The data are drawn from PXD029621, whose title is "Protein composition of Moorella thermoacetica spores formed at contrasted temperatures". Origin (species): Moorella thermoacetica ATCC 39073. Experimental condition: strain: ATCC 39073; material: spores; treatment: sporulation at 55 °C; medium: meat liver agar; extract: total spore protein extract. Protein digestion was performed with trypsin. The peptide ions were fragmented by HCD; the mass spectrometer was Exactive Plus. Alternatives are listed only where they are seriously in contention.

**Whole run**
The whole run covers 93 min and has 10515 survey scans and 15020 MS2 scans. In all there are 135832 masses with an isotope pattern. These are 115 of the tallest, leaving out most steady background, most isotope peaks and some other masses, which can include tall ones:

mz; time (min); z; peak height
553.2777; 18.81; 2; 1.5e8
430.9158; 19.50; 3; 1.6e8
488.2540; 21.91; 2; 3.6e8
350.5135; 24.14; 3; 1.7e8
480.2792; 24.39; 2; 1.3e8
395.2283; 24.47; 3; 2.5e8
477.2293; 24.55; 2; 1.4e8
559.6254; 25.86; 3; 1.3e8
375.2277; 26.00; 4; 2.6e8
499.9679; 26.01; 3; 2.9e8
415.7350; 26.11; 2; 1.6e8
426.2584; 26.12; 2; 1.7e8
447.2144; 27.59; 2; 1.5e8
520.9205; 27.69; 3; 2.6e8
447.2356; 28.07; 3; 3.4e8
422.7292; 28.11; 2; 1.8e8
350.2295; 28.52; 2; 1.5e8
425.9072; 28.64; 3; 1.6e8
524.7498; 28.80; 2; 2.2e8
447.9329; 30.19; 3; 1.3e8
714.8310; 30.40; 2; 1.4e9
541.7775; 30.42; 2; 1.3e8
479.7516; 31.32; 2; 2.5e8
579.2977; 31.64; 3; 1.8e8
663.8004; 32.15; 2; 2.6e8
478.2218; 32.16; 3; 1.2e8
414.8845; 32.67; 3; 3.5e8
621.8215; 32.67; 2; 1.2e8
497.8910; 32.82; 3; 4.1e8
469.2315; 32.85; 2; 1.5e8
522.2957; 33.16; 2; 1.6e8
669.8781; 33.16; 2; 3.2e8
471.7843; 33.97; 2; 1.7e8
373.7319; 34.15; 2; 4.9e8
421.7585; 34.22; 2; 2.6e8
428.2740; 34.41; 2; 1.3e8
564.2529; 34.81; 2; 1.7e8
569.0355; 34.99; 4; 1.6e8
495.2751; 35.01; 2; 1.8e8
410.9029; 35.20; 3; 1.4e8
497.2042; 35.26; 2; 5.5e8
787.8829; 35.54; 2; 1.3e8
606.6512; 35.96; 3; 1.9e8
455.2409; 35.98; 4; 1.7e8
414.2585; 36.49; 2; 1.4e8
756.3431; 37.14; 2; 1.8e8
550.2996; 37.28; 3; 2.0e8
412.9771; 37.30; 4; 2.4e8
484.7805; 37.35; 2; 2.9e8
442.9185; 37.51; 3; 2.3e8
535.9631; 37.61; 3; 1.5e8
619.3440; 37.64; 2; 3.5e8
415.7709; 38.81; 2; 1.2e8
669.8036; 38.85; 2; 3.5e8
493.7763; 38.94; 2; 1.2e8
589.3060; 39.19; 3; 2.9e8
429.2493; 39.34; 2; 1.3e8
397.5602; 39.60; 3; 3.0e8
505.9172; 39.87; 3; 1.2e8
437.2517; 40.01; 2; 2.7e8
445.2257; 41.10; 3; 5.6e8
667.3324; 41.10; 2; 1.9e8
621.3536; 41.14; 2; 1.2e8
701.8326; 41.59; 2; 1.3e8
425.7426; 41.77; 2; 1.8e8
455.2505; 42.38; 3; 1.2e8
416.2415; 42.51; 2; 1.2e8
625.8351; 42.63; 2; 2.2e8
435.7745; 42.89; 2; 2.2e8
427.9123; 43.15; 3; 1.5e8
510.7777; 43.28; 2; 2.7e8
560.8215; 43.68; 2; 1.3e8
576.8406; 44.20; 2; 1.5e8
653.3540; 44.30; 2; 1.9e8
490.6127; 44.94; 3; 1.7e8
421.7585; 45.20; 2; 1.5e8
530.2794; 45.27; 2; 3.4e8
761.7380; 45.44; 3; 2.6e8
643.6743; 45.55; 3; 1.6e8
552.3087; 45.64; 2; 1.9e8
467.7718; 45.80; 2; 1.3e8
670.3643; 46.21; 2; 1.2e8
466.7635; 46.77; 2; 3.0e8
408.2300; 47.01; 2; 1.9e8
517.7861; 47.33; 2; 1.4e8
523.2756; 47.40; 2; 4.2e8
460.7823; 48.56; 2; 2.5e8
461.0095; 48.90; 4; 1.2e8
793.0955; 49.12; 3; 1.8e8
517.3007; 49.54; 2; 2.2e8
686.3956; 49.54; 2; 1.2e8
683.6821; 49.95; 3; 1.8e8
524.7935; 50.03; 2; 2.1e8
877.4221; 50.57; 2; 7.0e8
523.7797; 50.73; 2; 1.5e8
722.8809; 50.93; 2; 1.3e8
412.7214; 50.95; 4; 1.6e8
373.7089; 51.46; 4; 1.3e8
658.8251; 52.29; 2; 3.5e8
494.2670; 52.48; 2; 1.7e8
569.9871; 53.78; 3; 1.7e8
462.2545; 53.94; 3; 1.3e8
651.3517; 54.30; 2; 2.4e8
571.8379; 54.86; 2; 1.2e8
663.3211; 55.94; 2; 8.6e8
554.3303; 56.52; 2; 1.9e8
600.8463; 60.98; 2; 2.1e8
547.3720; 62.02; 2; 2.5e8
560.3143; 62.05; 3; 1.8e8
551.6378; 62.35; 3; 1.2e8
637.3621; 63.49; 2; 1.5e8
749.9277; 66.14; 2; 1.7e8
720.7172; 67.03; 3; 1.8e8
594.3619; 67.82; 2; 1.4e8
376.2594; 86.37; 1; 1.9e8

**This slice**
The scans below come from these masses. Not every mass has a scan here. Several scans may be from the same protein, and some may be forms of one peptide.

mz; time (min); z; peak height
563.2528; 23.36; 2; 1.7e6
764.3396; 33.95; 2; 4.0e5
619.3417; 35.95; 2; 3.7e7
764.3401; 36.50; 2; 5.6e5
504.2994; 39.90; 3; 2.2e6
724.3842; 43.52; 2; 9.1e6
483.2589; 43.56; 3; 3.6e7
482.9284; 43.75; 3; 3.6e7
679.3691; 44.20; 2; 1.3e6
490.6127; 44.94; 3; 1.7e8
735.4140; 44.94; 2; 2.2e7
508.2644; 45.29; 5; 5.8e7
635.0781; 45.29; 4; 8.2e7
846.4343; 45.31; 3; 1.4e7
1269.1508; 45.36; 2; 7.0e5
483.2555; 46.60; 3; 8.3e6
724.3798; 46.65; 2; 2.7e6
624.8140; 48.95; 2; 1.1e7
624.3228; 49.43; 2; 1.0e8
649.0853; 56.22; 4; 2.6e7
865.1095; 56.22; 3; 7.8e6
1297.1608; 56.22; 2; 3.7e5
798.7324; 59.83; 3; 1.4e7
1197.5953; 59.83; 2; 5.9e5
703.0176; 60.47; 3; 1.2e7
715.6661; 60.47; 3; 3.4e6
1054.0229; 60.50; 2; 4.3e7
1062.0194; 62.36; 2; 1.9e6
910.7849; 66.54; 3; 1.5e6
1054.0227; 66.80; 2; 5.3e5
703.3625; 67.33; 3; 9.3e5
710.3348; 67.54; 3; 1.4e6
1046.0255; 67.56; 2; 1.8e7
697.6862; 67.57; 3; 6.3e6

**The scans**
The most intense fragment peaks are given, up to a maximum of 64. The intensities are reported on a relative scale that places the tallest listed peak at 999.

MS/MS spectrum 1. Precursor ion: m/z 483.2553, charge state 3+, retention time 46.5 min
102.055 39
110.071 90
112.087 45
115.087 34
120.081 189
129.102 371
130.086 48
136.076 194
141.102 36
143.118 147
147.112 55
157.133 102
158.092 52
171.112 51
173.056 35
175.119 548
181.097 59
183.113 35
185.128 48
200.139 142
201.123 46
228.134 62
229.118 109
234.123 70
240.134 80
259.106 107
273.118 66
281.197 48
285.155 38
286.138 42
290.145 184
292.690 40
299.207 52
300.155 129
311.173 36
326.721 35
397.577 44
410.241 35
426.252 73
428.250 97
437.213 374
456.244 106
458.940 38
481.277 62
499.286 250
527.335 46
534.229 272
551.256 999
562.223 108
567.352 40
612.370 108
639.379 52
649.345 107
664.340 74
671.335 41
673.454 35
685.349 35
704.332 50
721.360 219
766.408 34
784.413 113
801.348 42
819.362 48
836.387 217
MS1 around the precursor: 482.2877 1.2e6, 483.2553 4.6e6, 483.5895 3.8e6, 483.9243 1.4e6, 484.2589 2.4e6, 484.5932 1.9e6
Leading candidate: AKVEAIN[+0.9840]GLNFDR (98%)
From: Corrinoid/iron-sulfur protein large subunit (acsC, Q07340)
Annotated peaks: y1+ +R = 175.119; y2+ +D = 290.145; y3+ +F = 437.213; y4+ +N = 551.256; y5+ +L = 664.340; y6+ +G = 721.360; y7+ +N[+0.9840] = 836.387; b2+ +AK = 200.139; b3+ +V = 299.207; b4+ +E = 428.250; b5+ +A = 499.286; b6+ +I = 612.370; b8+ +N[+0.9840]G = 784.413; y1-NH3+ = 158.092; y2-NH3+ = 273.118; y4-NH3+ = 534.229; y6-NH3+ = 704.332; y7-NH3+ = 819.362; b2-NH3+ = 183.113; b3-H2O+ = 281.197; b3-H2O++ = 141.102; b4-H2O+ = 410.241; b5-H2O+ = 481.277; b8-H2O+ = 766.408; int GL-CO = 143.118; int AI-CO = 157.133; int GL = 171.112; int N[+0.9840]G = 173.056; int AI = 185.128; int VE-CO = 201.123; int LN = 228.134; int VE = 229.118; int GLN = 285.155; int IN[+0.9840]G = 286.138; int VEA = 300.155; Imm-E = 102.055; Imm-R-NH3 = 112.087; Imm-F = 120.081

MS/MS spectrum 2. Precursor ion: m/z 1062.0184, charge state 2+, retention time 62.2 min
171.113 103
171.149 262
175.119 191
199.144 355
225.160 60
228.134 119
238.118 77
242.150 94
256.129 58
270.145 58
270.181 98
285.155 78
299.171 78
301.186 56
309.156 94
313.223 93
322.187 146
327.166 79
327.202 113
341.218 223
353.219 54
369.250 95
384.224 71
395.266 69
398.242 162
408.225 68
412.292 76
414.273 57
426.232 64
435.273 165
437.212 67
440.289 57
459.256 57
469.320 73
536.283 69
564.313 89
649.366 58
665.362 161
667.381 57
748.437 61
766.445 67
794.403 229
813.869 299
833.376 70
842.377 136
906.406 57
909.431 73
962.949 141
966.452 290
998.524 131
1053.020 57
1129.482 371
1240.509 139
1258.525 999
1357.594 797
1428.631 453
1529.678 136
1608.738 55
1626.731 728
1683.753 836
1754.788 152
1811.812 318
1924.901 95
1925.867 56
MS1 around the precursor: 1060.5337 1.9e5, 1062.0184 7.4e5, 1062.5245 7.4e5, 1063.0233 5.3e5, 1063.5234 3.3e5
Leading candidate: VVLGAGPTAVEM[+31.9898]GDETELFR (90%)
From: Corrinoid/iron-sulfur protein large subunit (acsC, Q07340)
Annotated peaks: y1+ +R = 175.119; y2+ +F = 322.187; y3+ +L = 435.273; y4+ +E = 564.313; y5+ +T = 665.362; y6+ +E = 794.403; y7+ +D = 909.431; y8+ +G = 966.452; y9+ +M[+31.9898] = 1129.482; y10+ +E = 1258.525; y11+ +V = 1357.594; y12+ +A = 1428.631; y13+ +T = 1529.678; y14+ +P = 1626.731; y14++ = 813.869; y15+ +G = 1683.753; y15++ = 842.377; y16+ +A = 1754.788; y17+ +G = 1811.812; y17++ = 906.406; y18+ +L = 1924.901; y18++ = 962.949; b2+ +VV = 199.144; b4+ +LG = 369.250; b5+ +A = 440.289; b9+ = 766.445; y10-H2O+ = 1240.509; y15-H2O++ = 833.376; b9-H2O+ = 748.437; a2+ = 171.149; a5+ = 412.292; p-H2O++ = 1053.020; int LG = 171.113; int GPT-H2O = 238.118; int LGA = 242.150; int GPT = 256.129; int PTA = 270.145; int VLG = 270.181; int LGAG = 299.171; int AGPT = 327.166; int VLGA = 341.218

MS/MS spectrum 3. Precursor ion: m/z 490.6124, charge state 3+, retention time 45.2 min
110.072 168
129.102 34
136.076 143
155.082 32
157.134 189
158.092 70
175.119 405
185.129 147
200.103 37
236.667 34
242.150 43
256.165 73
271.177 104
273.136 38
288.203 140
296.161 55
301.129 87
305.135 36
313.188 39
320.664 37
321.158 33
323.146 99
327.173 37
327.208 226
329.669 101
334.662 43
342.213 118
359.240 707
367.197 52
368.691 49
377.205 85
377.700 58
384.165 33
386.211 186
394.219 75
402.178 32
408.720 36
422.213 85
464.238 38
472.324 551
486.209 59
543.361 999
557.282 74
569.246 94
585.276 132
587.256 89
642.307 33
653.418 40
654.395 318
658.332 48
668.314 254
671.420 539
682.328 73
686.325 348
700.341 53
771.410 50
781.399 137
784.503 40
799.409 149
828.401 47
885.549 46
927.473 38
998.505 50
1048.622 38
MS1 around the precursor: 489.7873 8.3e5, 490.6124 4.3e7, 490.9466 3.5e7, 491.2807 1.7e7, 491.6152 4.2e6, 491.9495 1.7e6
Leading candidate: VGQHYTIQAIAIR (99%)
From: Corrinoid/iron-sulfur protein large subunit (acsC, Q07340)
Annotated peaks: y1+ +R = 175.119; y2+ +I = 288.203; y3+ +A = 359.240; y4+ +I = 472.324; y4++ = 236.667; y5+ +A = 543.361; y6+ +Q = 671.420; y7+ +I = 784.503; y8+ +T = 885.549; y9+ +Y = 1048.622; b4+ = 422.213; b5+ +Y = 585.276; b6+ +T = 686.325; b7+ +I = 799.409; b8+ +Q = 927.473; b8++ = 464.238; b9+ +A = 998.505; y1-NH3+ = 158.092; y2-NH3+ = 271.177; y3-NH3+ = 342.213; y6-NH3+ = 654.395; b6-H2O+ = 668.314; b6-H2O++ = 334.662; b7-H2O+ = 781.399; a2+ = 129.102; a4+ = 394.219; a5+ = 557.282; a6+ = 658.332; a7+ = 771.410; int AI-CO = 157.134; int AI = 185.129; int QA = 200.103; int IQ = 242.150; int AIA = 256.165; int HY-CO = 273.136; int HY = 301.129; int IQA = 313.188; int GQH = 323.146; int HYT-H2O = 384.165; int HYT = 402.178; int GQHY = 486.209; Imm-H = 110.072; Imm-Y = 136.076

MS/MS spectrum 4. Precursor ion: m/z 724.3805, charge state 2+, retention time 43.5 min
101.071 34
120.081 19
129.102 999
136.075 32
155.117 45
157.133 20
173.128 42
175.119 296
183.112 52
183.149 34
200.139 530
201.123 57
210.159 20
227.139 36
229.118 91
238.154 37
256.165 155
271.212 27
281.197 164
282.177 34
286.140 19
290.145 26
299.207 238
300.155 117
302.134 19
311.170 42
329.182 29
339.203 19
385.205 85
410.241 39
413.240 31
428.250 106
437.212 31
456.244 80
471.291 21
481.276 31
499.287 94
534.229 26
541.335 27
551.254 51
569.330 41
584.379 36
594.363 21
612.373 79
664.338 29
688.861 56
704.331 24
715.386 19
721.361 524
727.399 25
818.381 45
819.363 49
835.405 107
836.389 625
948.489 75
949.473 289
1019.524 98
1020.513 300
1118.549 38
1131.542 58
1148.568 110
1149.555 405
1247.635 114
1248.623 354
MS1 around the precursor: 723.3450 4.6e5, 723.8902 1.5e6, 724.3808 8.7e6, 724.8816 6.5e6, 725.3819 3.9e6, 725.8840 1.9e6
Same neutral mass as scan 1, at another charge, but 3 min earlier. Recurring here: scan 1's b6+, y1+, y2+, y3+, y4+, y5+, y6+ and y7+.
Leading candidate: AKVEAIN[+0.9840]GLNFDR (99%)
From: Corrinoid/iron-sulfur protein large subunit (acsC, Q07340)
Annotated peaks: y1+ +R = 175.119; y2+ +D = 290.145; y3+ +F = 437.212; y4+ +N = 551.254; y5+ +L = 664.338; y6+ +G = 721.361; y7+ +N[+0.9840] = 836.389; y8+ +I = 949.473; y9+ +A = 1020.513; y10+ +E = 1149.555; y11+ +V = 1248.623; y12++ +K = 688.861; b2+ +AK = 200.139; b3+ +V = 299.207; b4+ +E = 428.250; b5+ +A = 499.287; b6+ +I = 612.373; b7+ +N[+0.9840] = 727.399; y4-NH3+ = 534.229; y6-NH3+ = 704.331; y7-H2O+ = 818.381; y7-NH3+ = 819.363; y10-H2O+ = 1131.542; b2-NH3+ = 183.112; b3-H2O+ = 281.197; b4-H2O+ = 410.241; b5-H2O+ = 481.276; b6-H2O+ = 594.363; a3+ = 271.212; a5+ = 471.291; a6+ = 584.379; int VE-CO = 201.123; int VE = 229.118; int IN[+0.9840]G = 286.140; int VEA = 300.155; int VEAI = 413.240; Imm-F = 120.081

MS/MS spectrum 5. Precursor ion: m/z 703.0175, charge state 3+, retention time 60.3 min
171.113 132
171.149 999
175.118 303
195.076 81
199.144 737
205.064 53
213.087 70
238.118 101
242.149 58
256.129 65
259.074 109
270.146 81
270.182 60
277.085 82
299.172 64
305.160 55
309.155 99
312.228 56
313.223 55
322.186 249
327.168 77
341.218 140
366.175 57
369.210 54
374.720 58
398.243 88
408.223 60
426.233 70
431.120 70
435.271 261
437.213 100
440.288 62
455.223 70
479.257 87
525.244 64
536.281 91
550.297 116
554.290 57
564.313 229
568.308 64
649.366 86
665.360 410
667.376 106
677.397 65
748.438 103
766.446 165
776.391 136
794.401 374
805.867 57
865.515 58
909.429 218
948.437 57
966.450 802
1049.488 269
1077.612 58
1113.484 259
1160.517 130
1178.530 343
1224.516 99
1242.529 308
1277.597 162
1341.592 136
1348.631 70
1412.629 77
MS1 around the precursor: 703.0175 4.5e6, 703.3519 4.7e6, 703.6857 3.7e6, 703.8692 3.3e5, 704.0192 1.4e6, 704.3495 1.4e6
Compared with scan 2, the neutral mass is about 15.99 Da lighter. The peaks in common include scan 2's y1+, y2+, y3+, y4+, y5+, y6+, y7+ and y8+. Moved by the same mass, divided by the ion's charge: that scan's y9+ to 1113.484, y10+ to 1242.529, y11+ to 1341.592, y12+ to 1412.629, y14++ to 805.867.
Leading candidate: VVLGAGPTAVEM[+15.9949]GDETELFR (99%)
From: Corrinoid/iron-sulfur protein large subunit (acsC, Q07340)
Annotated peaks: y1+ +R = 175.118; y2+ +F = 322.186; y3+ +L = 435.271; y4+ +E = 564.313; y5+ +T = 665.360; y6+ +E = 794.401; y7+ +D = 909.429; y7++ = 455.223; y8+ +G = 966.450; y9+ +M[+15.9949] = 1113.484; y10+ +E = 1242.529; y11+ +V = 1341.592; y12+ +A = 1412.629; y14++ +PT = 805.867; b2+ +VV = 199.144; b3+ +L = 312.228; b5+ +GA = 440.288; b9+ = 766.446; b10+ +V = 865.515; y2-NH3+ = 305.160; y6-H2O+ = 776.391; y8-H2O+ = 948.437; y9-CH4SO+ = 1049.488; y10-CH4SO+ = 1178.530; y10-H2O+ = 1224.516; y11-CH4SO+ = 1277.597; y12-CH4SO+ = 1348.631; b8-H2O+ = 677.397; b9-H2O+ = 748.438; a2+ = 171.149; int LG = 171.113; int M[+15.9949]G = 205.064; int GPT-H2O = 238.118; int LGA = 242.149; int GPT = 256.129; int EM[+15.9949]-H2O = 259.074; int PTA = 270.146; int VLG = 270.182; int EM[+15.9949] = 277.085; int LGAG = 299.172; int AGPT = 327.168; int VLGA = 341.218; int PTAV = 369.210

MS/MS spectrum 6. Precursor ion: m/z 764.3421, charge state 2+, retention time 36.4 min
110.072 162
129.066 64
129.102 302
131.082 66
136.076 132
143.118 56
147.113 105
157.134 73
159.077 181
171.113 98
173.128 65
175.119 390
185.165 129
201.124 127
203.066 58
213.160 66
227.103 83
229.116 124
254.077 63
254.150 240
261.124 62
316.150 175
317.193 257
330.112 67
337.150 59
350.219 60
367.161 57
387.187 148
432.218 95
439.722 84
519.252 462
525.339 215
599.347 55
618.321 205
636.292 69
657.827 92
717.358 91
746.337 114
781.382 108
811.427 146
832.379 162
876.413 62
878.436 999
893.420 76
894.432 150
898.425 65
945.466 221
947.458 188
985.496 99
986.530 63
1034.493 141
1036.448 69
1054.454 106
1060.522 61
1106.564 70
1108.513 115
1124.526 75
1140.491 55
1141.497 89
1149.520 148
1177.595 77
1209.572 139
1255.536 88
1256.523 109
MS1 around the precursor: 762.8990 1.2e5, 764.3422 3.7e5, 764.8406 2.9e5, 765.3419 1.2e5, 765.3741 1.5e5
Leading candidate: ASLDSC[+57.0215]P[+15.9949]YVSDAAR (75%)
From: Corrinoid/iron-sulfur protein large subunit (acsC, Q07340), if the peptide is right
Annotated peaks: y1+ +R = 175.119; y3+ +AA = 317.193; y4+ +D = 432.218; y5+ +S = 519.252; y6+ +V = 618.321; y7+ +Y = 781.382; y8+ +P[+15.9949] = 894.432; y9+ +C[+57.0215] = 1054.454; y10+ +S = 1141.497; y11+ +D = 1256.523; b2+ +AS = 159.077; b4+ +LD = 387.187; y8-H2O+ = 876.413; y9-H2O+ = 1036.448; b3-H2O+ = 254.150; a2+ = 131.082; int SLD = 316.150; Imm-Y = 136.076

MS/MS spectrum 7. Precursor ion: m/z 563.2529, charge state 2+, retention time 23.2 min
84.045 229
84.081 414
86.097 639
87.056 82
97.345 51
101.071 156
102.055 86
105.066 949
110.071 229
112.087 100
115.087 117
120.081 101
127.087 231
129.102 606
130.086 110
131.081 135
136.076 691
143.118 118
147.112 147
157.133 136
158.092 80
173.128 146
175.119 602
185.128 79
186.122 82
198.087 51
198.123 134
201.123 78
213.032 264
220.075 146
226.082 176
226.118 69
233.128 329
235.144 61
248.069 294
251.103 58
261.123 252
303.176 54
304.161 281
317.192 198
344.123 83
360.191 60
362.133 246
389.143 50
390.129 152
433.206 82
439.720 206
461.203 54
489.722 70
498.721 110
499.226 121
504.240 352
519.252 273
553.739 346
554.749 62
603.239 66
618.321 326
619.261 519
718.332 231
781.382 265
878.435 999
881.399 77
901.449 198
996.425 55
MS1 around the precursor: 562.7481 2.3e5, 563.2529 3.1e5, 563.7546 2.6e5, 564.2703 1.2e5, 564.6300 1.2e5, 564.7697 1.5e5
Leading candidate: SC[+57.0215]PYVSDAAR (99%)
From: Corrinoid/iron-sulfur protein large subunit (acsC, Q07340)
Annotated peaks: y1+ +R = 175.119; y3+ +AA = 317.192; y5+ +SD = 519.252; y6+ +V = 618.321; y7+ +Y = 781.382; y8+ +P = 878.435; y8++ = 439.720; b2+ +SC[+57.0215] = 248.069; y1-NH3+ = 158.092; a2+ = 220.075; int PYV = 360.191; Imm-R-NH3 = 112.087; Imm-Y = 136.076

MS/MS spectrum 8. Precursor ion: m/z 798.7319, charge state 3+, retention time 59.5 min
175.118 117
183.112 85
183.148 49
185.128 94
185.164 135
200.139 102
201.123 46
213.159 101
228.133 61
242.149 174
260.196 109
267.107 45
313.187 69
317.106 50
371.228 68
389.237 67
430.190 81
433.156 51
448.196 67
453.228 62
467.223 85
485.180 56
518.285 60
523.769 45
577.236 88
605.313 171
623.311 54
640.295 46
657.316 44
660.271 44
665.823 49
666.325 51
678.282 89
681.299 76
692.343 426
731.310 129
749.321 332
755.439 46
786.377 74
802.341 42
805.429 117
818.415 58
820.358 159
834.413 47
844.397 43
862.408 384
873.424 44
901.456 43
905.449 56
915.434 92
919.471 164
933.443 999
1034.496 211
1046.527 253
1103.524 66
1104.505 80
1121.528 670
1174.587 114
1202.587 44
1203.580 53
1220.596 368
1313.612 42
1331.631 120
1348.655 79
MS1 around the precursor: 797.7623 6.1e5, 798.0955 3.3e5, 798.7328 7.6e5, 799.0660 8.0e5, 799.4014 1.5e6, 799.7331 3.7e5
Leading candidate: FYHETAIAIQVSDNLSSEELK (99%)
From: Corrinoid/iron-sulfur protein large subunit (acsC, Q07340)
Annotated peaks: y2+ +LK = 260.196; y3+ +E = 389.237; y4+ +E = 518.285; y5+ +S = 605.313; y6+ +S = 692.343; y7+ +L = 805.429; y8+ +N = 919.471; y9+ +D = 1034.496; y10+ +S = 1121.528; y11+ +V = 1220.596; y12+ +Q = 1348.655; b3+ +FYH = 448.196; b4+ +E = 577.236; b5+ +T = 678.282; b6+ +A = 749.321; b7+ +I = 862.408; b8+ +A = 933.443; b8++ = 467.223; b9+ +I = 1046.527; b9++ = 523.769; b10+ +Q = 1174.587; y3-H2O+ = 371.228; y8-H2O+ = 901.456; y10-H2O+ = 1103.524; y10-NH3+ = 1104.505; y11-H2O+ = 1202.587; y11-NH3+ = 1203.580; y12-NH3+ = 1331.631; y12-H2O++ = 665.823; y12-NH3++ = 666.325; b3-H2O+ = 430.190; b5-H2O+ = 660.271; b6-H2O+ = 731.310; b7-H2O+ = 844.397; b8-H2O+ = 915.434; b14-H2O++ = 786.377; a7+ = 834.413; a8+ = 905.449; int LS-H2O = 183.112; int AI = 185.128; int QV-CO = 200.139; int LS = 201.123; int QV = 228.133; int IQ = 242.149; int HE = 267.107; int AIQ = 313.187; int SDN = 317.106; int SSEE = 433.156

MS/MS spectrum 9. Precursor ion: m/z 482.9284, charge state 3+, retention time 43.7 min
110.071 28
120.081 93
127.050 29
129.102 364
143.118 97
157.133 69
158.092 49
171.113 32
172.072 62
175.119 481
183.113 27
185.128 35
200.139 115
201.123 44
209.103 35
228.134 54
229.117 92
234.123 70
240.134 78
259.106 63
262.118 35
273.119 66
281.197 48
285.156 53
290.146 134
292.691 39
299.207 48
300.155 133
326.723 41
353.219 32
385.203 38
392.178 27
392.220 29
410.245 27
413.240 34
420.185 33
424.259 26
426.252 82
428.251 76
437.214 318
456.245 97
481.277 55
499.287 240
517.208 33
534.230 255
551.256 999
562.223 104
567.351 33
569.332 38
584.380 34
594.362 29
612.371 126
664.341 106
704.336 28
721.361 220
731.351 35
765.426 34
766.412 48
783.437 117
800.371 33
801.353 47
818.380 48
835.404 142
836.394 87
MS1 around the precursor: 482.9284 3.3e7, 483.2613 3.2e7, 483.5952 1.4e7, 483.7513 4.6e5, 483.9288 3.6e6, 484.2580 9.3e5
Compared with scan 1, the neutral mass is about 0.98 Da lighter. Shared peaks include that scan's b5+, b6+, y1+, y2+, y3+, y4+, y5+ and y6+. Shifted by that mass: that scan's b8+ to 783.437, y7+ to 835.404.
Leading candidate: AKVEAINGLNFDR (98%)
From: Corrinoid/iron-sulfur protein large subunit (acsC, Q07340)
Annotated peaks: y1+ +R = 175.119; y2+ +D = 290.146; y3+ +F = 437.214; y4+ +N = 551.256; y5+ +L = 664.341; y6+ +G = 721.361; y7+ +N = 835.404; b2+ +AK = 200.139; b3+ +V = 299.207; b4+ +E = 428.251; b5+ +A = 499.287; b6+ +I = 612.371; b8+ +NG = 783.437; b8++ = 392.220; y1-NH3+ = 158.092; y2-NH3+ = 273.119; y3-NH3+ = 420.185; y4-NH3+ = 534.230; y6-NH3+ = 704.336; y7-NH3+ = 818.380; b2-NH3+ = 183.113; b3-H2O+ = 281.197; b5-H2O+ = 481.277; b6-H2O+ = 594.362; b8-H2O+ = 765.426; b8-NH3+ = 766.412; int GL-CO = 143.118; int AI-CO = 157.133; int GL = 171.113; int NG = 172.072; int AI = 185.128; int VE-CO = 201.123; int IN = 228.134; int VE = 229.117; int NF-CO = 234.123; int NF = 262.118; int ING = 285.156; int VEA = 300.155; int VEAI = 413.240; Imm-F = 120.081

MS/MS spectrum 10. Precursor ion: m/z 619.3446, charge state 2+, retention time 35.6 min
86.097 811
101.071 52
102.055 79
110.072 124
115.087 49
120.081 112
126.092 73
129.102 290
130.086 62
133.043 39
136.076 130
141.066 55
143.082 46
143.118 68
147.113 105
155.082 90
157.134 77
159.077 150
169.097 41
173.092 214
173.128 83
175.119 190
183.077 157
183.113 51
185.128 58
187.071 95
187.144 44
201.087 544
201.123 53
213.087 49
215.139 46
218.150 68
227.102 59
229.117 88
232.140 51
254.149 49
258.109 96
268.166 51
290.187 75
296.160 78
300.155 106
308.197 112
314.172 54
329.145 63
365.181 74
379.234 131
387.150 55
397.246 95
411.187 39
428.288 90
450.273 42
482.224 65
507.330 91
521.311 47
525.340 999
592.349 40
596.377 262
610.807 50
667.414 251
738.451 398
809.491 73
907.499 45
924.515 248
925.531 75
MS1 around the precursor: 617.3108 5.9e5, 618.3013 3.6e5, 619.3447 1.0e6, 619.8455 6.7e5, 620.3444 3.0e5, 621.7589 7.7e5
Leading candidate: EALDAAAAPPIAK (99%)
From: Corrinoid/iron-sulfur protein large subunit (acsC, Q07340)
Annotated peaks: y1+ +K = 147.113; y2+ +A = 218.150; y4+ +PI = 428.288; y5+ +P = 525.340; y6+ +A = 596.377; y7+ +A = 667.414; y8+ +A = 738.451; y9+ +A = 809.491; y10+ +D = 924.515; b2+ +EA = 201.087; b3+ +L = 314.172; y1-H2O+ = 129.102; y1-NH3+ = 130.086; y2-NH3+ = 201.123; b2-H2O+ = 183.077; b3-H2O+ = 296.160; b4-H2O+ = 411.187; b5-H2O+ = 482.224; a1+ = 102.055; a2+ = 173.092; int AA-CO = 115.087; int AA = 143.082; int AL-CO = 157.134; int DA-CO = 159.077; int AP = 169.097; int AL = 185.128; int DA = 187.071; int LD = 229.117; int DAA = 258.109; int ALD = 300.155; int PPI = 308.197; int DAAA = 329.145; int APPI = 379.234; Imm-L/I = 86.097

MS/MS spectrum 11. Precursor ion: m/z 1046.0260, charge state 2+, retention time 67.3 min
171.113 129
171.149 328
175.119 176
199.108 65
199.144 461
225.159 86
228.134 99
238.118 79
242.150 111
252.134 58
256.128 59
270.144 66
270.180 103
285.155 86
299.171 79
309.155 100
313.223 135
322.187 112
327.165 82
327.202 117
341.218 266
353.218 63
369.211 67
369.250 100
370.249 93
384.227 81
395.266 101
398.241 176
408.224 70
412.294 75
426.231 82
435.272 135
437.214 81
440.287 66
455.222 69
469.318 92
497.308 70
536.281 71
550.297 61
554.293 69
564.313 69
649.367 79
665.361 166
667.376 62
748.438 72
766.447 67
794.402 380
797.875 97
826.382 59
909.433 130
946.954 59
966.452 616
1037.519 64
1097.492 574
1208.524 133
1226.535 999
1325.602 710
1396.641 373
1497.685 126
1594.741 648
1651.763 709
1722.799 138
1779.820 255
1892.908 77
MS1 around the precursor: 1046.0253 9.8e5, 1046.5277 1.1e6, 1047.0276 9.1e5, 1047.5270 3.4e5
Compared with scan 5, the neutral mass is about 15.99 Da lighter. Recurring here: scan 5's y1+, y2+, y3+, y4+, y5+, y6+, y7+ and y8+. Shifted by that mass, divided by the ion's charge: scan 5's y9+ to 1097.492, y10+ to 1226.535, y11+ to 1325.602, y12+ to 1396.641, y14++ to 797.875.
Leading candidate: VVLGAGPTAVEMGDETELFR (99%)
From: Corrinoid/iron-sulfur protein large subunit (acsC, Q07340)
Annotated peaks: y1+ +R = 175.119; y2+ +F = 322.187; y3+ +L = 435.272; y4+ +E = 564.313; y5+ +T = 665.361; y6+ +E = 794.402; y7+ +D = 909.433; y8+ +G = 966.452; y9+ +M = 1097.492; y10+ +E = 1226.535; y11+ +V = 1325.602; y12+ +A = 1396.641; y13+ +T = 1497.685; y14+ +P = 1594.741; y14++ = 797.875; y15+ +G = 1651.763; y15++ = 826.382; y16+ +A = 1722.799; y17+ +G = 1779.820; y18+ +L = 1892.908; y18++ = 946.954; b2+ +VV = 199.144; b4+ +LG = 369.250; b5+ +A = 440.287; b6+ +G = 497.308; b9+ +PTA = 766.447; y10-H2O+ = 1208.524; b9-H2O+ = 748.438; a2+ = 171.149; a5+ = 412.294; p-NH3++ = 1037.519; int LG = 171.113; int PT = 199.108; int GPT-H2O = 238.118; int LGA = 242.150; int PTA-H2O = 252.134; int GPT = 256.128; int PTA = 270.144; int VLG = 270.180; int LGAG = 299.171; int AGPT = 327.165; int VLGA = 341.218; int PTAV = 369.211

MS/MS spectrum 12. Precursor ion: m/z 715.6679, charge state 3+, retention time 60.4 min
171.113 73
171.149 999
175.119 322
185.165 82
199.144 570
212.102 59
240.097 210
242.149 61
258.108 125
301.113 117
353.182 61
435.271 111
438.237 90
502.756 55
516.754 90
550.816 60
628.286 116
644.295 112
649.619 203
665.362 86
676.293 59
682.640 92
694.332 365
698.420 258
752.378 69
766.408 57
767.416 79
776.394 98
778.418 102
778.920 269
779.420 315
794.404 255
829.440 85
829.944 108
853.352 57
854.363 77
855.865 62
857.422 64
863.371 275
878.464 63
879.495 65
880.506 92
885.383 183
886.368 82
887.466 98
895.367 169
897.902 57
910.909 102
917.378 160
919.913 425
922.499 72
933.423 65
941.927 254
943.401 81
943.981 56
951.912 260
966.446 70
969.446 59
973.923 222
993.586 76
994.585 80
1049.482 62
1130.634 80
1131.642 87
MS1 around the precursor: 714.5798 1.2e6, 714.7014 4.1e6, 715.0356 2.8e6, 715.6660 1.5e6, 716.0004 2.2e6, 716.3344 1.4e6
Leading candidate: VVLGAGPTAVEM[+15.9949]GDETELFR with a calcium ion in place of two protons (+37.947 Da); the site is not settled (40%)
From: Corrinoid/iron-sulfur protein large subunit (acsC, Q07340), if the peptide is right
Annotated peaks: y1+ +R = 175.119; y3+ +LF = 435.271; y5+ +TE = 665.362; y6+ +E = 794.404; y8+ +GD = 966.446; y15++ = 853.352; y17++ +GA = 917.378; y18++ +L = 973.923; y18+++ = 649.619; y19+++ +V = 682.640; b2+ +VV = 199.144; y6-H2O+ = 776.394; y9-CH4SO+ = 1049.482; y17-CH4SO++ = 885.383; y18-CH4SO++ = 941.927; a2+ = 171.149; p-CH4SO+++ = 694.332; int LGA = 242.149

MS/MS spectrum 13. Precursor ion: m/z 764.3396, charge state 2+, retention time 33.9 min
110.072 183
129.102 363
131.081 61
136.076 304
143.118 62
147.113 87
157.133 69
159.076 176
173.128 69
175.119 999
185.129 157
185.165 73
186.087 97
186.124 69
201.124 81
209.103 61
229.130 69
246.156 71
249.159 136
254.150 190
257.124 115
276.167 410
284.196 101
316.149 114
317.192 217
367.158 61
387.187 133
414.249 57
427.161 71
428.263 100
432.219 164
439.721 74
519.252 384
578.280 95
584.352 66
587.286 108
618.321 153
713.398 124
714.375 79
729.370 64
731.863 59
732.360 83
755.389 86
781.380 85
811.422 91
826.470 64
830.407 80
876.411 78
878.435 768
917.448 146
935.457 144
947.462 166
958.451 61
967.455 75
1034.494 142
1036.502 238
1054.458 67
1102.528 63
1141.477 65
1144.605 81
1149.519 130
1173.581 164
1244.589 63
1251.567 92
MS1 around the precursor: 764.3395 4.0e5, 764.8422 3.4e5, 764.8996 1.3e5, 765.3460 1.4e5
Leading candidate: ASLDSC[+57.0215]P[+15.9949]YVSDAAR (30%)
From: Corrinoid/iron-sulfur protein large subunit (acsC, Q07340), if the peptide is right
Annotated peaks: y1+ +R = 175.119; y2+ +A = 246.156; y3+ +A = 317.192; y4+ +D = 432.219; y5+ +S = 519.252; y6+ +V = 618.321; y7+ +Y = 781.380; y9+ +C[+57.0215]P[+15.9949] = 1054.458; b2+ +AS = 159.076; b4+ +LD = 387.187; y2-NH3+ = 229.130; y8-H2O+ = 876.411; b3-H2O+ = 254.150; a2+ = 131.081; int SLD = 316.149; Imm-Y = 136.076

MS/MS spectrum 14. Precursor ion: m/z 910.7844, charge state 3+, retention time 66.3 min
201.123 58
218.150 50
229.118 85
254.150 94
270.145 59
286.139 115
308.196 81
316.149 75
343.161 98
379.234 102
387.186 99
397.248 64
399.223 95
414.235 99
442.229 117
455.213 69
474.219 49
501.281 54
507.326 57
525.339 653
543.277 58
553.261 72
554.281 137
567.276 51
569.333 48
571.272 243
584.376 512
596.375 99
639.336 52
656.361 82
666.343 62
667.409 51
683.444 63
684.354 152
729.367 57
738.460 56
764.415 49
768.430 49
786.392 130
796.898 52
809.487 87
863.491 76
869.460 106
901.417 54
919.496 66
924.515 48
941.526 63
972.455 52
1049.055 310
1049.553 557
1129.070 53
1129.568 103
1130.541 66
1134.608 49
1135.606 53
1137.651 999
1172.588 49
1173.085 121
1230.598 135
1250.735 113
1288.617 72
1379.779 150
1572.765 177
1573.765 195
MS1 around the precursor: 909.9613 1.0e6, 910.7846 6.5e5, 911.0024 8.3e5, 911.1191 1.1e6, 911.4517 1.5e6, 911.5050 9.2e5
Compared with scan 10, this peptide measures about 1492.66 Da heavier. Recurring here: scan 10's y2+, y5+, y6+, y7+, y9+ and y10+.
Leading candidate: ASLDSC[+57.0215]PYVSDAAREALDAAAAPPIAK (90%)
From: Corrinoid/iron-sulfur protein large subunit (acsC, Q07340)
Annotated peaks: y2+ +AK = 218.150; y5+ +PPI = 525.339; y6+ +A = 596.375; y7+ +A = 667.409; y9+ +AA = 809.487; y10+ +D = 924.515; y16++ = 768.430; y18++ +SD = 869.460; y21++ +PYV = 1049.055; y22++ +C[+57.0215] = 1129.070; y23++ +S = 1172.588; b4+ = 387.186; b5+ +S = 474.219; y2-NH3+ = 201.123; b3-H2O+ = 254.150; int PPI = 308.196; int SLD = 316.149; int APPI = 379.234; y21++ 13C = 1049.553; y22++ 13C = 1129.568; y23++ 13C = 1173.085

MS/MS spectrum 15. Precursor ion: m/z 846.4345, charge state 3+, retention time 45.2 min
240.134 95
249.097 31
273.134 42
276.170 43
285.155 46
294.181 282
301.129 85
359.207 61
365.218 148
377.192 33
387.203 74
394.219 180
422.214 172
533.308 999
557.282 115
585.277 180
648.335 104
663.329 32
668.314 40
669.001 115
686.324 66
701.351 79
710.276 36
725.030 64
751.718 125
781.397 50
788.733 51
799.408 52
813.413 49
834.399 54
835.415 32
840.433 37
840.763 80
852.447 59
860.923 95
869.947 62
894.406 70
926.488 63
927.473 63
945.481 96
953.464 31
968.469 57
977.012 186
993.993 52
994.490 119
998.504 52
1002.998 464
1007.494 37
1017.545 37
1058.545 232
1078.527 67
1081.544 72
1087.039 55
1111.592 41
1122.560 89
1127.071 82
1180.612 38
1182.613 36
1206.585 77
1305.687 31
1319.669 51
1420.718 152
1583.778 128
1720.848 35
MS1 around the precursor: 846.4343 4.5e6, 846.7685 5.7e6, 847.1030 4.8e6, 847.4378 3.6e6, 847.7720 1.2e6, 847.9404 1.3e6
Relative to scan 3, the neutral mass is about 1067.47 Da heavier. Shared peaks include that scan's b4+, b5+, b6+, b7+, b8+ and b9+.
Leading candidate: VGQHYTIQAIAIRHDADDPAAFK (99%)
From: Corrinoid/iron-sulfur protein large subunit (acsC, Q07340)
Annotated peaks: y2+ +FK = 294.181; y3+ +A = 365.218; y5+ +PA = 533.308; y6+ +D = 648.335; y8+ +AD = 834.399; y16++ = 869.947; y17++ +I = 926.488; y18++ +T = 977.012; y19++ +Y = 1058.545; y20++ +H = 1127.071; y20+++ = 751.718; y22+++ +GQ = 813.413; b3+ +VGQ = 285.155; b4+ +H = 422.214; b5+ +Y = 585.277; b6+ +T = 686.324; b7+ +I = 799.408; b8+ +Q = 927.473; b9+ +A = 998.504; b10+ +I = 1111.592; b15++ = 852.447; b17++ +AD = 945.481; b18++ +D = 1002.998; b20++ +PA = 1087.039; b21++ +A = 1122.560; y2-H2O+ = 276.170; b6-H2O+ = 668.314; b7-H2O+ = 781.397; b18-H2O++ = 993.993; b18-NH3++ = 994.490; b20-NH3++ = 1078.527; a4+ = 394.219; a5+ = 557.282; p-H2O+++ = 840.433; p-NH3+++ = 840.763; int PAA = 240.134; int HY-CO = 273.134; int HY = 301.129; int PAAF = 387.203

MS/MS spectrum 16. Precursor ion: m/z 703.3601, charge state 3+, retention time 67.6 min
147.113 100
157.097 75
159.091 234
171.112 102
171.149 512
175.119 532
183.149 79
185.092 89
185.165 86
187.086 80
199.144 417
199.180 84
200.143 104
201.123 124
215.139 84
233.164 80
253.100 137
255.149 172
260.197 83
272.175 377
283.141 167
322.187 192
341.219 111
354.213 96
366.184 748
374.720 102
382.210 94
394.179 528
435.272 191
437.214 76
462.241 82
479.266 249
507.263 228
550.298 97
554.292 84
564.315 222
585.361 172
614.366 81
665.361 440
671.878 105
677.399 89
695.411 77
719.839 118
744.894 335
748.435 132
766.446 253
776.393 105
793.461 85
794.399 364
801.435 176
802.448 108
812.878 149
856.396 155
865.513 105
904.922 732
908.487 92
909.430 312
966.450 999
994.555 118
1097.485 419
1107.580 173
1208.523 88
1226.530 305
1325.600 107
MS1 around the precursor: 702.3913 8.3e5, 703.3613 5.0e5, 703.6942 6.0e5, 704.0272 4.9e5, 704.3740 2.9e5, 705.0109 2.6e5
Leading candidate: VVLGAGPTAVEM[+15.9949]GDETELFR via the M+1 peak (90%)
From: Corrinoid/iron-sulfur protein large subunit (acsC, Q07340)
Annotated peaks: y1+ +R = 175.119; y2+ +F = 322.187; y3+ +L = 435.272; y4+ +E = 564.315; y5+ +T = 665.361; y6+ +E = 794.399; y7+ +D = 909.430; y8+ +G = 966.450; b2+ +VV = 199.144; b8+ = 695.411; b9+ +A = 766.446; b10+ +V = 865.513; b11+ +E = 994.555; y6-H2O+ = 776.393; b8-H2O+ = 677.399; b9-H2O+ = 748.435; a2+ = 171.149; int GAGP = 283.141; int VLGA = 341.219

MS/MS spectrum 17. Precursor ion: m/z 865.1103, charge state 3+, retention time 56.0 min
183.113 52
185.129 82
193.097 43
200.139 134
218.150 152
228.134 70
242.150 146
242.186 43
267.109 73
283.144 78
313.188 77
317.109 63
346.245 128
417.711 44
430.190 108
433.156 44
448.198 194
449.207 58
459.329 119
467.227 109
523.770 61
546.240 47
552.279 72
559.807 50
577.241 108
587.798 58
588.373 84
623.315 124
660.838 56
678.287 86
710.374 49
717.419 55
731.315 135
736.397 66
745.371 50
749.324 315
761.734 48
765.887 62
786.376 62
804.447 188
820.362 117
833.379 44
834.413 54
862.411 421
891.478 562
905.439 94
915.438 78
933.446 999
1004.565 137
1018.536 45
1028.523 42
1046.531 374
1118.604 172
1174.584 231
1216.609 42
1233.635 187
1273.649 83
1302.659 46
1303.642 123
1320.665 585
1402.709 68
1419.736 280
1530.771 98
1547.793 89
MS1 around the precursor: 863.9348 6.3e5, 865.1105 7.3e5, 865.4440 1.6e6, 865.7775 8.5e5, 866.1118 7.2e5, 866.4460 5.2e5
Against scan 8, this peptide measures about 199.14 Da heavier. The peaks in common include that scan's b5+, b6+, b7+, b8+, b8++, b9+, b9++ and b10+. Shifted by that mass: that scan's y2+ to 459.329 (y4+ here), y3+ to 588.373 (y5+ here), y4+ to 717.419 (y6+ here), y5+ to 804.447 (y7+ here), y6+ to 891.478 (y8+ here).
Leading candidate: FYHETAIAIQVSDNLSSEELKAK (99%)
From: Corrinoid/iron-sulfur protein large subunit (acsC, Q07340)
Annotated peaks: y2+ +AK = 218.150; y3+ +K = 346.245; y4+ +L = 459.329; y5+ +E = 588.373; y6+ +E = 717.419; y7+ +S = 804.447; y8+ +S = 891.478; y9+ +L = 1004.565; y10+ +N = 1118.604; y10++ = 559.807; y11+ +D = 1233.635; y12+ +S = 1320.665; y12++ = 660.838; y13+ +V = 1419.736; y13++ = 710.374; y14+ +Q = 1547.793; y21+++ = 761.734; b3+ +FYH = 448.198; b4+ +E = 577.241; b5+ +T = 678.287; b6+ +A = 749.324; b7+ +I = 862.411; b8+ +A = 933.446; b8++ = 467.227; b9+ +I = 1046.531; b9++ = 523.770; b10+ +Q = 1174.584; b10++ = 587.798; b11+ +V = 1273.649; y2-H2O+ = 200.139; y11-NH3+ = 1216.609; y12-H2O+ = 1302.659; y12-NH3+ = 1303.642; y13-NH3+ = 1402.709; y14-NH3+ = 1530.771; y14-NH3++ = 765.887; b3-H2O+ = 430.190; b6-H2O+ = 731.315; b8-H2O+ = 915.438; b9-H2O+ = 1028.523; b14-H2O++ = 786.376; a2+ = 283.144; a7+ = 834.413; a9+ = 1018.536; int AI = 185.129; int QV = 228.134; int IQ = 242.150; int LK = 242.186; int HE = 267.109; int AIQ = 313.188; int SDN = 317.109; int SSEE = 433.156

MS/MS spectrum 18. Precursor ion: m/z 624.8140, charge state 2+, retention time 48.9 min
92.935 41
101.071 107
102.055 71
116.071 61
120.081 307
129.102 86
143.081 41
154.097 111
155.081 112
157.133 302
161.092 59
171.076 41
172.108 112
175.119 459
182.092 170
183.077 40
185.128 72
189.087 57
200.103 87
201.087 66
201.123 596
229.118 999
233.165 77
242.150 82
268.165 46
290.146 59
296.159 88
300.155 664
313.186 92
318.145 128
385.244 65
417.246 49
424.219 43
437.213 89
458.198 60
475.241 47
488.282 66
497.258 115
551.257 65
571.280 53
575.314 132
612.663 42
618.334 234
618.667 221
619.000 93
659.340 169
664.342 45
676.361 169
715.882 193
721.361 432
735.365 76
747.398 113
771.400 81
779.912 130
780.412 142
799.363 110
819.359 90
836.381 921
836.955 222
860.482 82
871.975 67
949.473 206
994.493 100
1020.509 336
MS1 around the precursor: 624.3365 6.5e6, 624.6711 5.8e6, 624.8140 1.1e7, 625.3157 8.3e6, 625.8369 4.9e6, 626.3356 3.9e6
Against scan 1, this peptide measures about 199.13 Da lighter. Recurring here: that scan's y1+, y2+, y3+, y4+, y5+, y6+ and y7+. Shifted by that mass: scan 1's b4+ to 229.118 (b2+ here), b5+ to 300.155 (b3+ here).
Leading candidate: VEAIN[+0.9840]GLNFDR (99%)
From: Corrinoid/iron-sulfur protein large subunit (acsC, Q07340)
Annotated peaks: y1+ +R = 175.119; y2+ +D = 290.146; y3+ +F = 437.213; y4+ +N = 551.257; y5+ +L = 664.342; y6+ +G = 721.361; y7+ +N[+0.9840] = 836.381; y8+ +I = 949.473; y8++ = 475.241; y9+ +A = 1020.509; b2+ +VE = 229.118; b3+ +A = 300.155; y7-NH3+ = 819.359; a2+ = 201.123; int AI-CO = 157.133; int EA-H2O = 183.077; int AI = 185.128; int EA = 201.087; Imm-E = 102.055; Imm-F = 120.081

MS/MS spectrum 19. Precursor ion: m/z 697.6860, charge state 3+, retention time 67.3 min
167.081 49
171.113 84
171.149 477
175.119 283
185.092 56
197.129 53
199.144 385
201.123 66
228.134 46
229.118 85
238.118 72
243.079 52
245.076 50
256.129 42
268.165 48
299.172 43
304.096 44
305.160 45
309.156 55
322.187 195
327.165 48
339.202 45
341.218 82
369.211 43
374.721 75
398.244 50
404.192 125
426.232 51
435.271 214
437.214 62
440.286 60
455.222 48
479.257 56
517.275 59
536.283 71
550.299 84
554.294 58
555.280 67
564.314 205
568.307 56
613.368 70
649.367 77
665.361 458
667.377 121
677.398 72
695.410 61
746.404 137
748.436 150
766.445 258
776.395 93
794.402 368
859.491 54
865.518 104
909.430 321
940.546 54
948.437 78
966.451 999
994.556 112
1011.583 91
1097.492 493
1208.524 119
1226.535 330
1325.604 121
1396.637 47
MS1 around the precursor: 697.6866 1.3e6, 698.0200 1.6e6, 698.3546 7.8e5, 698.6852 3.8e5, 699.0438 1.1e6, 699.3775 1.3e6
Same neutral mass as scan 11, at another charge and at about the same time. The peaks in common include that scan's y5+, y6+, y7+, y8+, y9+, y10+, y11+ and y12+.
Leading candidate: VVLGAGPTAVEMGDETELFR (99%)
From: Corrinoid/iron-sulfur protein large subunit (acsC, Q07340)
Annotated peaks: y1+ +R = 175.119; y2+ +F = 322.187; y3+ +L = 435.271; y4+ +E = 564.314; y5+ +T = 665.361; y6+ +E = 794.402; y7+ +D = 909.430; y7++ = 455.222; y8+ +G = 966.451; y9+ +M = 1097.492; y10+ +E = 1226.535; y11+ +V = 1325.604; y12+ +A = 1396.637; b2+ +VV = 199.144; b5+ +LGA = 440.286; b8+ +GPT = 695.410; b9+ +A = 766.445; b10+ +V = 865.518; b11+ +E = 994.556; y2-NH3+ = 305.160; y6-H2O+ = 776.395; y8-H2O+ = 948.437; y10-H2O+ = 1208.524; b8-H2O+ = 677.398; b9-H2O+ = 748.436; a2+ = 171.149; int LG = 171.113; int VE-CO = 201.123; int VE = 229.118; int GPT-H2O = 238.118; int DE = 245.076; int GPT = 256.129; int LGAG = 299.172; int MGD = 304.096; int AGPT = 327.165; int VLGA = 341.218; int PTAV = 369.211

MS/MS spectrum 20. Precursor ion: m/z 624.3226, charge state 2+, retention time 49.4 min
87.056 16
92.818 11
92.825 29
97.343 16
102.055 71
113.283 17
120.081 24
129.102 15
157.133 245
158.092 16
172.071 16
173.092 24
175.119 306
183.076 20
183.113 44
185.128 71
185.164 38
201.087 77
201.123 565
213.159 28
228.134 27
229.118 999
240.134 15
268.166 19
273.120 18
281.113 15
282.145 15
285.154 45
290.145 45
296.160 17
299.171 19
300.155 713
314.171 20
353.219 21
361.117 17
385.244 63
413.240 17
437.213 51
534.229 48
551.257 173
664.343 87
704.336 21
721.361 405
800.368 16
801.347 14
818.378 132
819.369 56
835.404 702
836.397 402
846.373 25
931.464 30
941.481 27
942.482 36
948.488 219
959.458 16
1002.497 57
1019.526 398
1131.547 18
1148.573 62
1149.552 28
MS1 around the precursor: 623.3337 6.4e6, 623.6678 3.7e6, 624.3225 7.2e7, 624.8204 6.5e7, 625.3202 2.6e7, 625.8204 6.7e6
Relative to scan 18, the neutral mass is about 0.98 Da lighter. Recurring here: that scan's b2+, b3+, y1+, y2+, y3+, y4+, y5+ and y6+. Moved by the same mass: scan 18's y7+ to 835.404, y8+ to 948.488, y9+ to 1019.526.
Leading candidate: VEAINGLNFDR (99%)
From: Corrinoid/iron-sulfur protein large subunit (acsC, Q07340)
Annotated peaks: y1+ +R = 175.119; y2+ +D = 290.145; y3+ +F = 437.213; y4+ +N = 551.257; y5+ +L = 664.343; y6+ +G = 721.361; y7+ +N = 835.404; y8+ +I = 948.488; y9+ +A = 1019.526; y10+ +E = 1148.573; b2+ +VE = 229.118; b3+ +A = 300.155; b4+ +I = 413.240; y1-NH3+ = 158.092; y2-NH3+ = 273.120; y4-NH3+ = 534.229; y6-NH3+ = 704.336; y7-NH3+ = 818.378; y8-NH3+ = 931.464; y9-NH3+ = 1002.497; y10-NH3+ = 1131.547; b3-H2O+ = 282.145; a2+ = 201.123; a4+ = 385.244; int AI-CO = 157.133; int NG = 172.071; int EA-CO = 173.092; int EA-H2O = 183.076; int AI = 185.128; int EA = 201.087; int IN = 228.134; int ING = 285.154; int EAI-H2O = 296.160; int AIN = 299.171; int EAI = 314.171; Imm-N = 87.056; Imm-E = 102.055; Imm-F = 120.081

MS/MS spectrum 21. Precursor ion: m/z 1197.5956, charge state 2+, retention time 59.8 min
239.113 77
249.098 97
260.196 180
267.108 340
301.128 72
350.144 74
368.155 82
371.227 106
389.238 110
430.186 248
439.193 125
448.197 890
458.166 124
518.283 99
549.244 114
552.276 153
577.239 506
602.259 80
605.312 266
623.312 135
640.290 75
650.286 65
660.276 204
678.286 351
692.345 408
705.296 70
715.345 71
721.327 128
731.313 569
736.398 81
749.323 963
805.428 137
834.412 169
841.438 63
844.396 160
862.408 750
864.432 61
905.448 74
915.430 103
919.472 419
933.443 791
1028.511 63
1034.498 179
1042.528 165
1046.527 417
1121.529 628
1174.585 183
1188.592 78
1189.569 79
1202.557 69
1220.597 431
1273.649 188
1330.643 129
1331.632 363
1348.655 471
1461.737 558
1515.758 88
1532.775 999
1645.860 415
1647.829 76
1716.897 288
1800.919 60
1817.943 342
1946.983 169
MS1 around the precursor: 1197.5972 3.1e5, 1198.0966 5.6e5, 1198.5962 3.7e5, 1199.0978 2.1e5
Same neutral mass as scan 8, at another charge and at about the same time. Shared peaks include scan 8's y5+, y6+, y7+, y8+, y9+, y10+, y11+ and y12+.
Leading candidate: FYHETAIAIQVSDNLSSEELK (99%)
From: Corrinoid/iron-sulfur protein large subunit (acsC, Q07340)
Annotated peaks: y2+ +LK = 260.196; y3+ +E = 389.238; y4+ +E = 518.283; y5+ +S = 605.312; y6+ +S = 692.345; y7+ +L = 805.428; y8+ +N = 919.472; y9+ +D = 1034.498; y10+ +S = 1121.529; y11+ +V = 1220.597; y12+ +Q = 1348.655; y13+ +I = 1461.737; y14+ +A = 1532.775; y15+ +I = 1645.860; y16+ +A = 1716.897; y17+ +T = 1817.943; y18+ +E = 1946.983; y19++ +H = 1042.528; b3+ +FYH = 448.197; b4+ +E = 577.239; b5+ +T = 678.286; b6+ +A = 749.323; b7+ +I = 862.408; b8+ +A = 933.443; b9+ +I = 1046.527; b10+ +Q = 1174.585; b11+ +V = 1273.649; y3-H2O+ = 371.227; y12-H2O+ = 1330.643; y12-NH3+ = 1331.632; y14-NH3+ = 1515.758; y17-NH3+ = 1800.919; b3-H2O+ = 430.186; b5-H2O+ = 660.276; b6-H2O+ = 731.313; b7-H2O+ = 844.396; b8-H2O+ = 915.430; b9-H2O+ = 1028.511; a4+ = 549.244; a6+ = 721.327; a7+ = 834.412; a8+ = 905.448; p-H2O++ = 1188.592; int HE-CO = 239.113; int HE-H2O = 249.098; int HE = 267.108; int YH = 301.128; int HET-H2O = 350.144; int HET = 368.155; int HETA = 439.193

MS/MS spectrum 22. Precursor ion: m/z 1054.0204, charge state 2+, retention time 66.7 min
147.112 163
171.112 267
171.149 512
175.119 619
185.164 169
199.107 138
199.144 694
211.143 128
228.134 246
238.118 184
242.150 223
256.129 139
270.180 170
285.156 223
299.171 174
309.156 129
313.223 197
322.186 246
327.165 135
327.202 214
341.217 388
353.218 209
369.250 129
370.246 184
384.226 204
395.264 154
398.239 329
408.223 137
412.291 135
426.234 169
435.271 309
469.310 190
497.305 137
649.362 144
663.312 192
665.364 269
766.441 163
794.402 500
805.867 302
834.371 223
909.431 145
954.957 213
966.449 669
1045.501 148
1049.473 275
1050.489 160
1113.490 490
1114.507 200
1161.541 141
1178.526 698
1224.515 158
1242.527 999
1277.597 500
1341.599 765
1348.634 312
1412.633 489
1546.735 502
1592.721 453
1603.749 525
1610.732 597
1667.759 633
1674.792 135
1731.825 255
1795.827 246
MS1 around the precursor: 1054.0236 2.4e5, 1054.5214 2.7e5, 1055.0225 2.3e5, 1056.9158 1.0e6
The same neutral mass as scan 5, in a different charge state, but 6 min later. The peaks in common include scan 5's y6+, y7+, y8+, y9+, y10+, y11+, y12+ and y14++.
Leading candidate: VVLGAGPTAVEM[+15.9949]GDETELFR (99%)
From: Corrinoid/iron-sulfur protein large subunit (acsC, Q07340)
Annotated peaks: y1+ +R = 175.119; y2+ +F = 322.186; y3+ +L = 435.271; y5+ +TE = 665.364; y6+ +E = 794.402; y7+ +D = 909.431; y8+ +G = 966.449; y9+ +M[+15.9949] = 1113.490; y10+ +E = 1242.527; y11+ +V = 1341.599; y12+ +A = 1412.633; y14+ +PT = 1610.732; y14++ = 805.867; y15+ +G = 1667.759; y15++ = 834.371; y17+ +GA = 1795.827; y18++ +L = 954.957; b2+ +VV = 199.144; b4+ +LG = 369.250; b6+ +AG = 497.305; b9+ +PTA = 766.441; y10-CH4SO+ = 1178.526; y10-H2O+ = 1224.515; y11-CH4SO+ = 1277.597; y12-CH4SO+ = 1348.634; y14-CH4SO+ = 1546.735; y14-H2O+ = 1592.721; y15-CH4SO+ = 1603.749; y16-CH4SO+ = 1674.792; y17-CH4SO+ = 1731.825; a2+ = 171.149; a6+ = 469.310; p-NH3++ = 1045.501; int LG = 171.112; int PT = 199.107; int GPT-H2O = 238.118; int LGA = 242.150; int GPT = 256.129; int VLG = 270.180; int LGAG = 299.171; int AGPT = 327.165; int VLGA = 341.217

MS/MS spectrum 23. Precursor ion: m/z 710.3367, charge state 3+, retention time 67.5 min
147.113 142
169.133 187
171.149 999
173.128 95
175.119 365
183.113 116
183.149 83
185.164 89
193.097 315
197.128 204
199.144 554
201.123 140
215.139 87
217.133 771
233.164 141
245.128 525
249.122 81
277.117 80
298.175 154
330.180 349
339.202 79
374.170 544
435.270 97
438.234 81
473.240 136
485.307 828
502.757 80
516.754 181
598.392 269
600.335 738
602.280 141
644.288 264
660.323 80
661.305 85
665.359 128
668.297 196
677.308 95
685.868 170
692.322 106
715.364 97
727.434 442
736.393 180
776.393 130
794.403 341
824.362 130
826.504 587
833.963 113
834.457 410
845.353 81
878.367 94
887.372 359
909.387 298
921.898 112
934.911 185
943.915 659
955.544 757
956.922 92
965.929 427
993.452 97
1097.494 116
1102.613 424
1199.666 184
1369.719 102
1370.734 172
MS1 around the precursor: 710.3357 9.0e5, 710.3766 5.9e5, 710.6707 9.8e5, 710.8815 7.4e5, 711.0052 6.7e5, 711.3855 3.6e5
Leading candidate: VVLGAGPTAVEMGDETELFR with a potassium ion in place of a proton (+37.956 Da); the site is not settled (40%)
From: Corrinoid/iron-sulfur protein large subunit (acsC, Q07340), if the peptide is right
Annotated peaks: y1+ +R = 175.119; y3+ +LF = 435.270; y5+ +TE = 665.359; y6+ +E = 794.403; y9+ +MGD = 1097.494; y15++ = 845.353; y17++ +GA = 909.387; y18++ +L = 965.929; y18+++ = 644.288; b2+ +VV = 199.144; y6-H2O+ = 776.393; y18-H2O++ = 956.922; a2+ = 171.149

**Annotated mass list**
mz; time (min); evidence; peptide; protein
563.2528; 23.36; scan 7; SC[+57.0215]PYVSDAAR; acsC
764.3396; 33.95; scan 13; ASLDSC[+57.0215]P[+15.9949]YVSDAAR (only a guess); acsC, if the peptide is right
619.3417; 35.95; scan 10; EALDAAAAPPIAK; acsC
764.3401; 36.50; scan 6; ASLDSC[+57.0215]P[+15.9949]YVSDAAR (uncertain); acsC, if the peptide is right
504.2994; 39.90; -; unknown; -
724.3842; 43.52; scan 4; AKVEAIN[+0.9840]GLNFDR; acsC
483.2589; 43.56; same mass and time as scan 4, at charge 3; AKVEAIN[+0.9840]GLNFDR; acsC
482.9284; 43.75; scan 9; AKVEAINGLNFDR; acsC
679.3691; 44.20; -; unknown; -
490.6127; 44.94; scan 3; VGQHYTIQAIAIR; acsC
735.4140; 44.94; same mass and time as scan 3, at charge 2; VGQHYTIQAIAIR; acsC
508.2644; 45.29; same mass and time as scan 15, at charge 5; VGQHYTIQAIAIRHDADDPAAFK; acsC
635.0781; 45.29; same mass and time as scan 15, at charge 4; VGQHYTIQAIAIRHDADDPAAFK; acsC
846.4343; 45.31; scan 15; VGQHYTIQAIAIRHDADDPAAFK; acsC
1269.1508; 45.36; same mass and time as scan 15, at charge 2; VGQHYTIQAIAIRHDADDPAAFK; acsC
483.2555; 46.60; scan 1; AKVEAIN[+0.9840]GLNFDR; acsC
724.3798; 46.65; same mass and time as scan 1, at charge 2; AKVEAIN[+0.9840]GLNFDR; acsC
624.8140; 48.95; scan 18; VEAIN[+0.9840]GLNFDR; acsC
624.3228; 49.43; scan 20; VEAINGLNFDR; acsC
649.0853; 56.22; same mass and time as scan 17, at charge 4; FYHETAIAIQVSDNLSSEELKAK; acsC
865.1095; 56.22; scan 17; FYHETAIAIQVSDNLSSEELKAK; acsC
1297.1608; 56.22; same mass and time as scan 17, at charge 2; FYHETAIAIQVSDNLSSEELKAK; acsC
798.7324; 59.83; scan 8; FYHETAIAIQVSDNLSSEELK; acsC
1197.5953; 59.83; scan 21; FYHETAIAIQVSDNLSSEELK; acsC
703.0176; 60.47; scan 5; VVLGAGPTAVEM[+15.9949]GDETELFR; acsC
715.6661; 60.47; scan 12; VVLGAGPTAVEM[+15.9949]GDETELFR with a calcium ion in place of two protons (+37.947 Da) (unlocalised) (only a guess); acsC, if the peptide is right
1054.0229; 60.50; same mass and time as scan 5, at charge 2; VVLGAGPTAVEM[+15.9949]GDETELFR; acsC
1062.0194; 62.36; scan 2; VVLGAGPTAVEM[+31.9898]GDETELFR; acsC
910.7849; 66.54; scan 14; ASLDSC[+57.0215]PYVSDAAREALDAAAAPPIAK; acsC
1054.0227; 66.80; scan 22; VVLGAGPTAVEM[+15.9949]GDETELFR; acsC
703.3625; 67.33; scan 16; VVLGAGPTAVEM[+15.9949]GDETELFR via the M+1 peak; acsC
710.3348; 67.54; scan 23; VVLGAGPTAVEMGDETELFR plus a potassium ion in place of a proton (+37.956 Da), site not determined (only a guess); acsC, if the peptide is right
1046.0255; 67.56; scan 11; VVLGAGPTAVEMGDETELFR; acsC
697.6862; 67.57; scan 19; VVLGAGPTAVEMGDETELFR; acsC

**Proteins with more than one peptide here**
- Scans 1, 2, 3, 4, 5, 7, 8, 9, 10, 11, 14, 15, 16, 17, 18, 19, 20, 21 and 22: 10 peptides of Corrinoid/iron-sulfur protein large subunit (acsC, Q07340). These scans cover residues 37-83 and 88-144 of its 446 residues. Scans 6, 12, 13 and 23 may belong here too.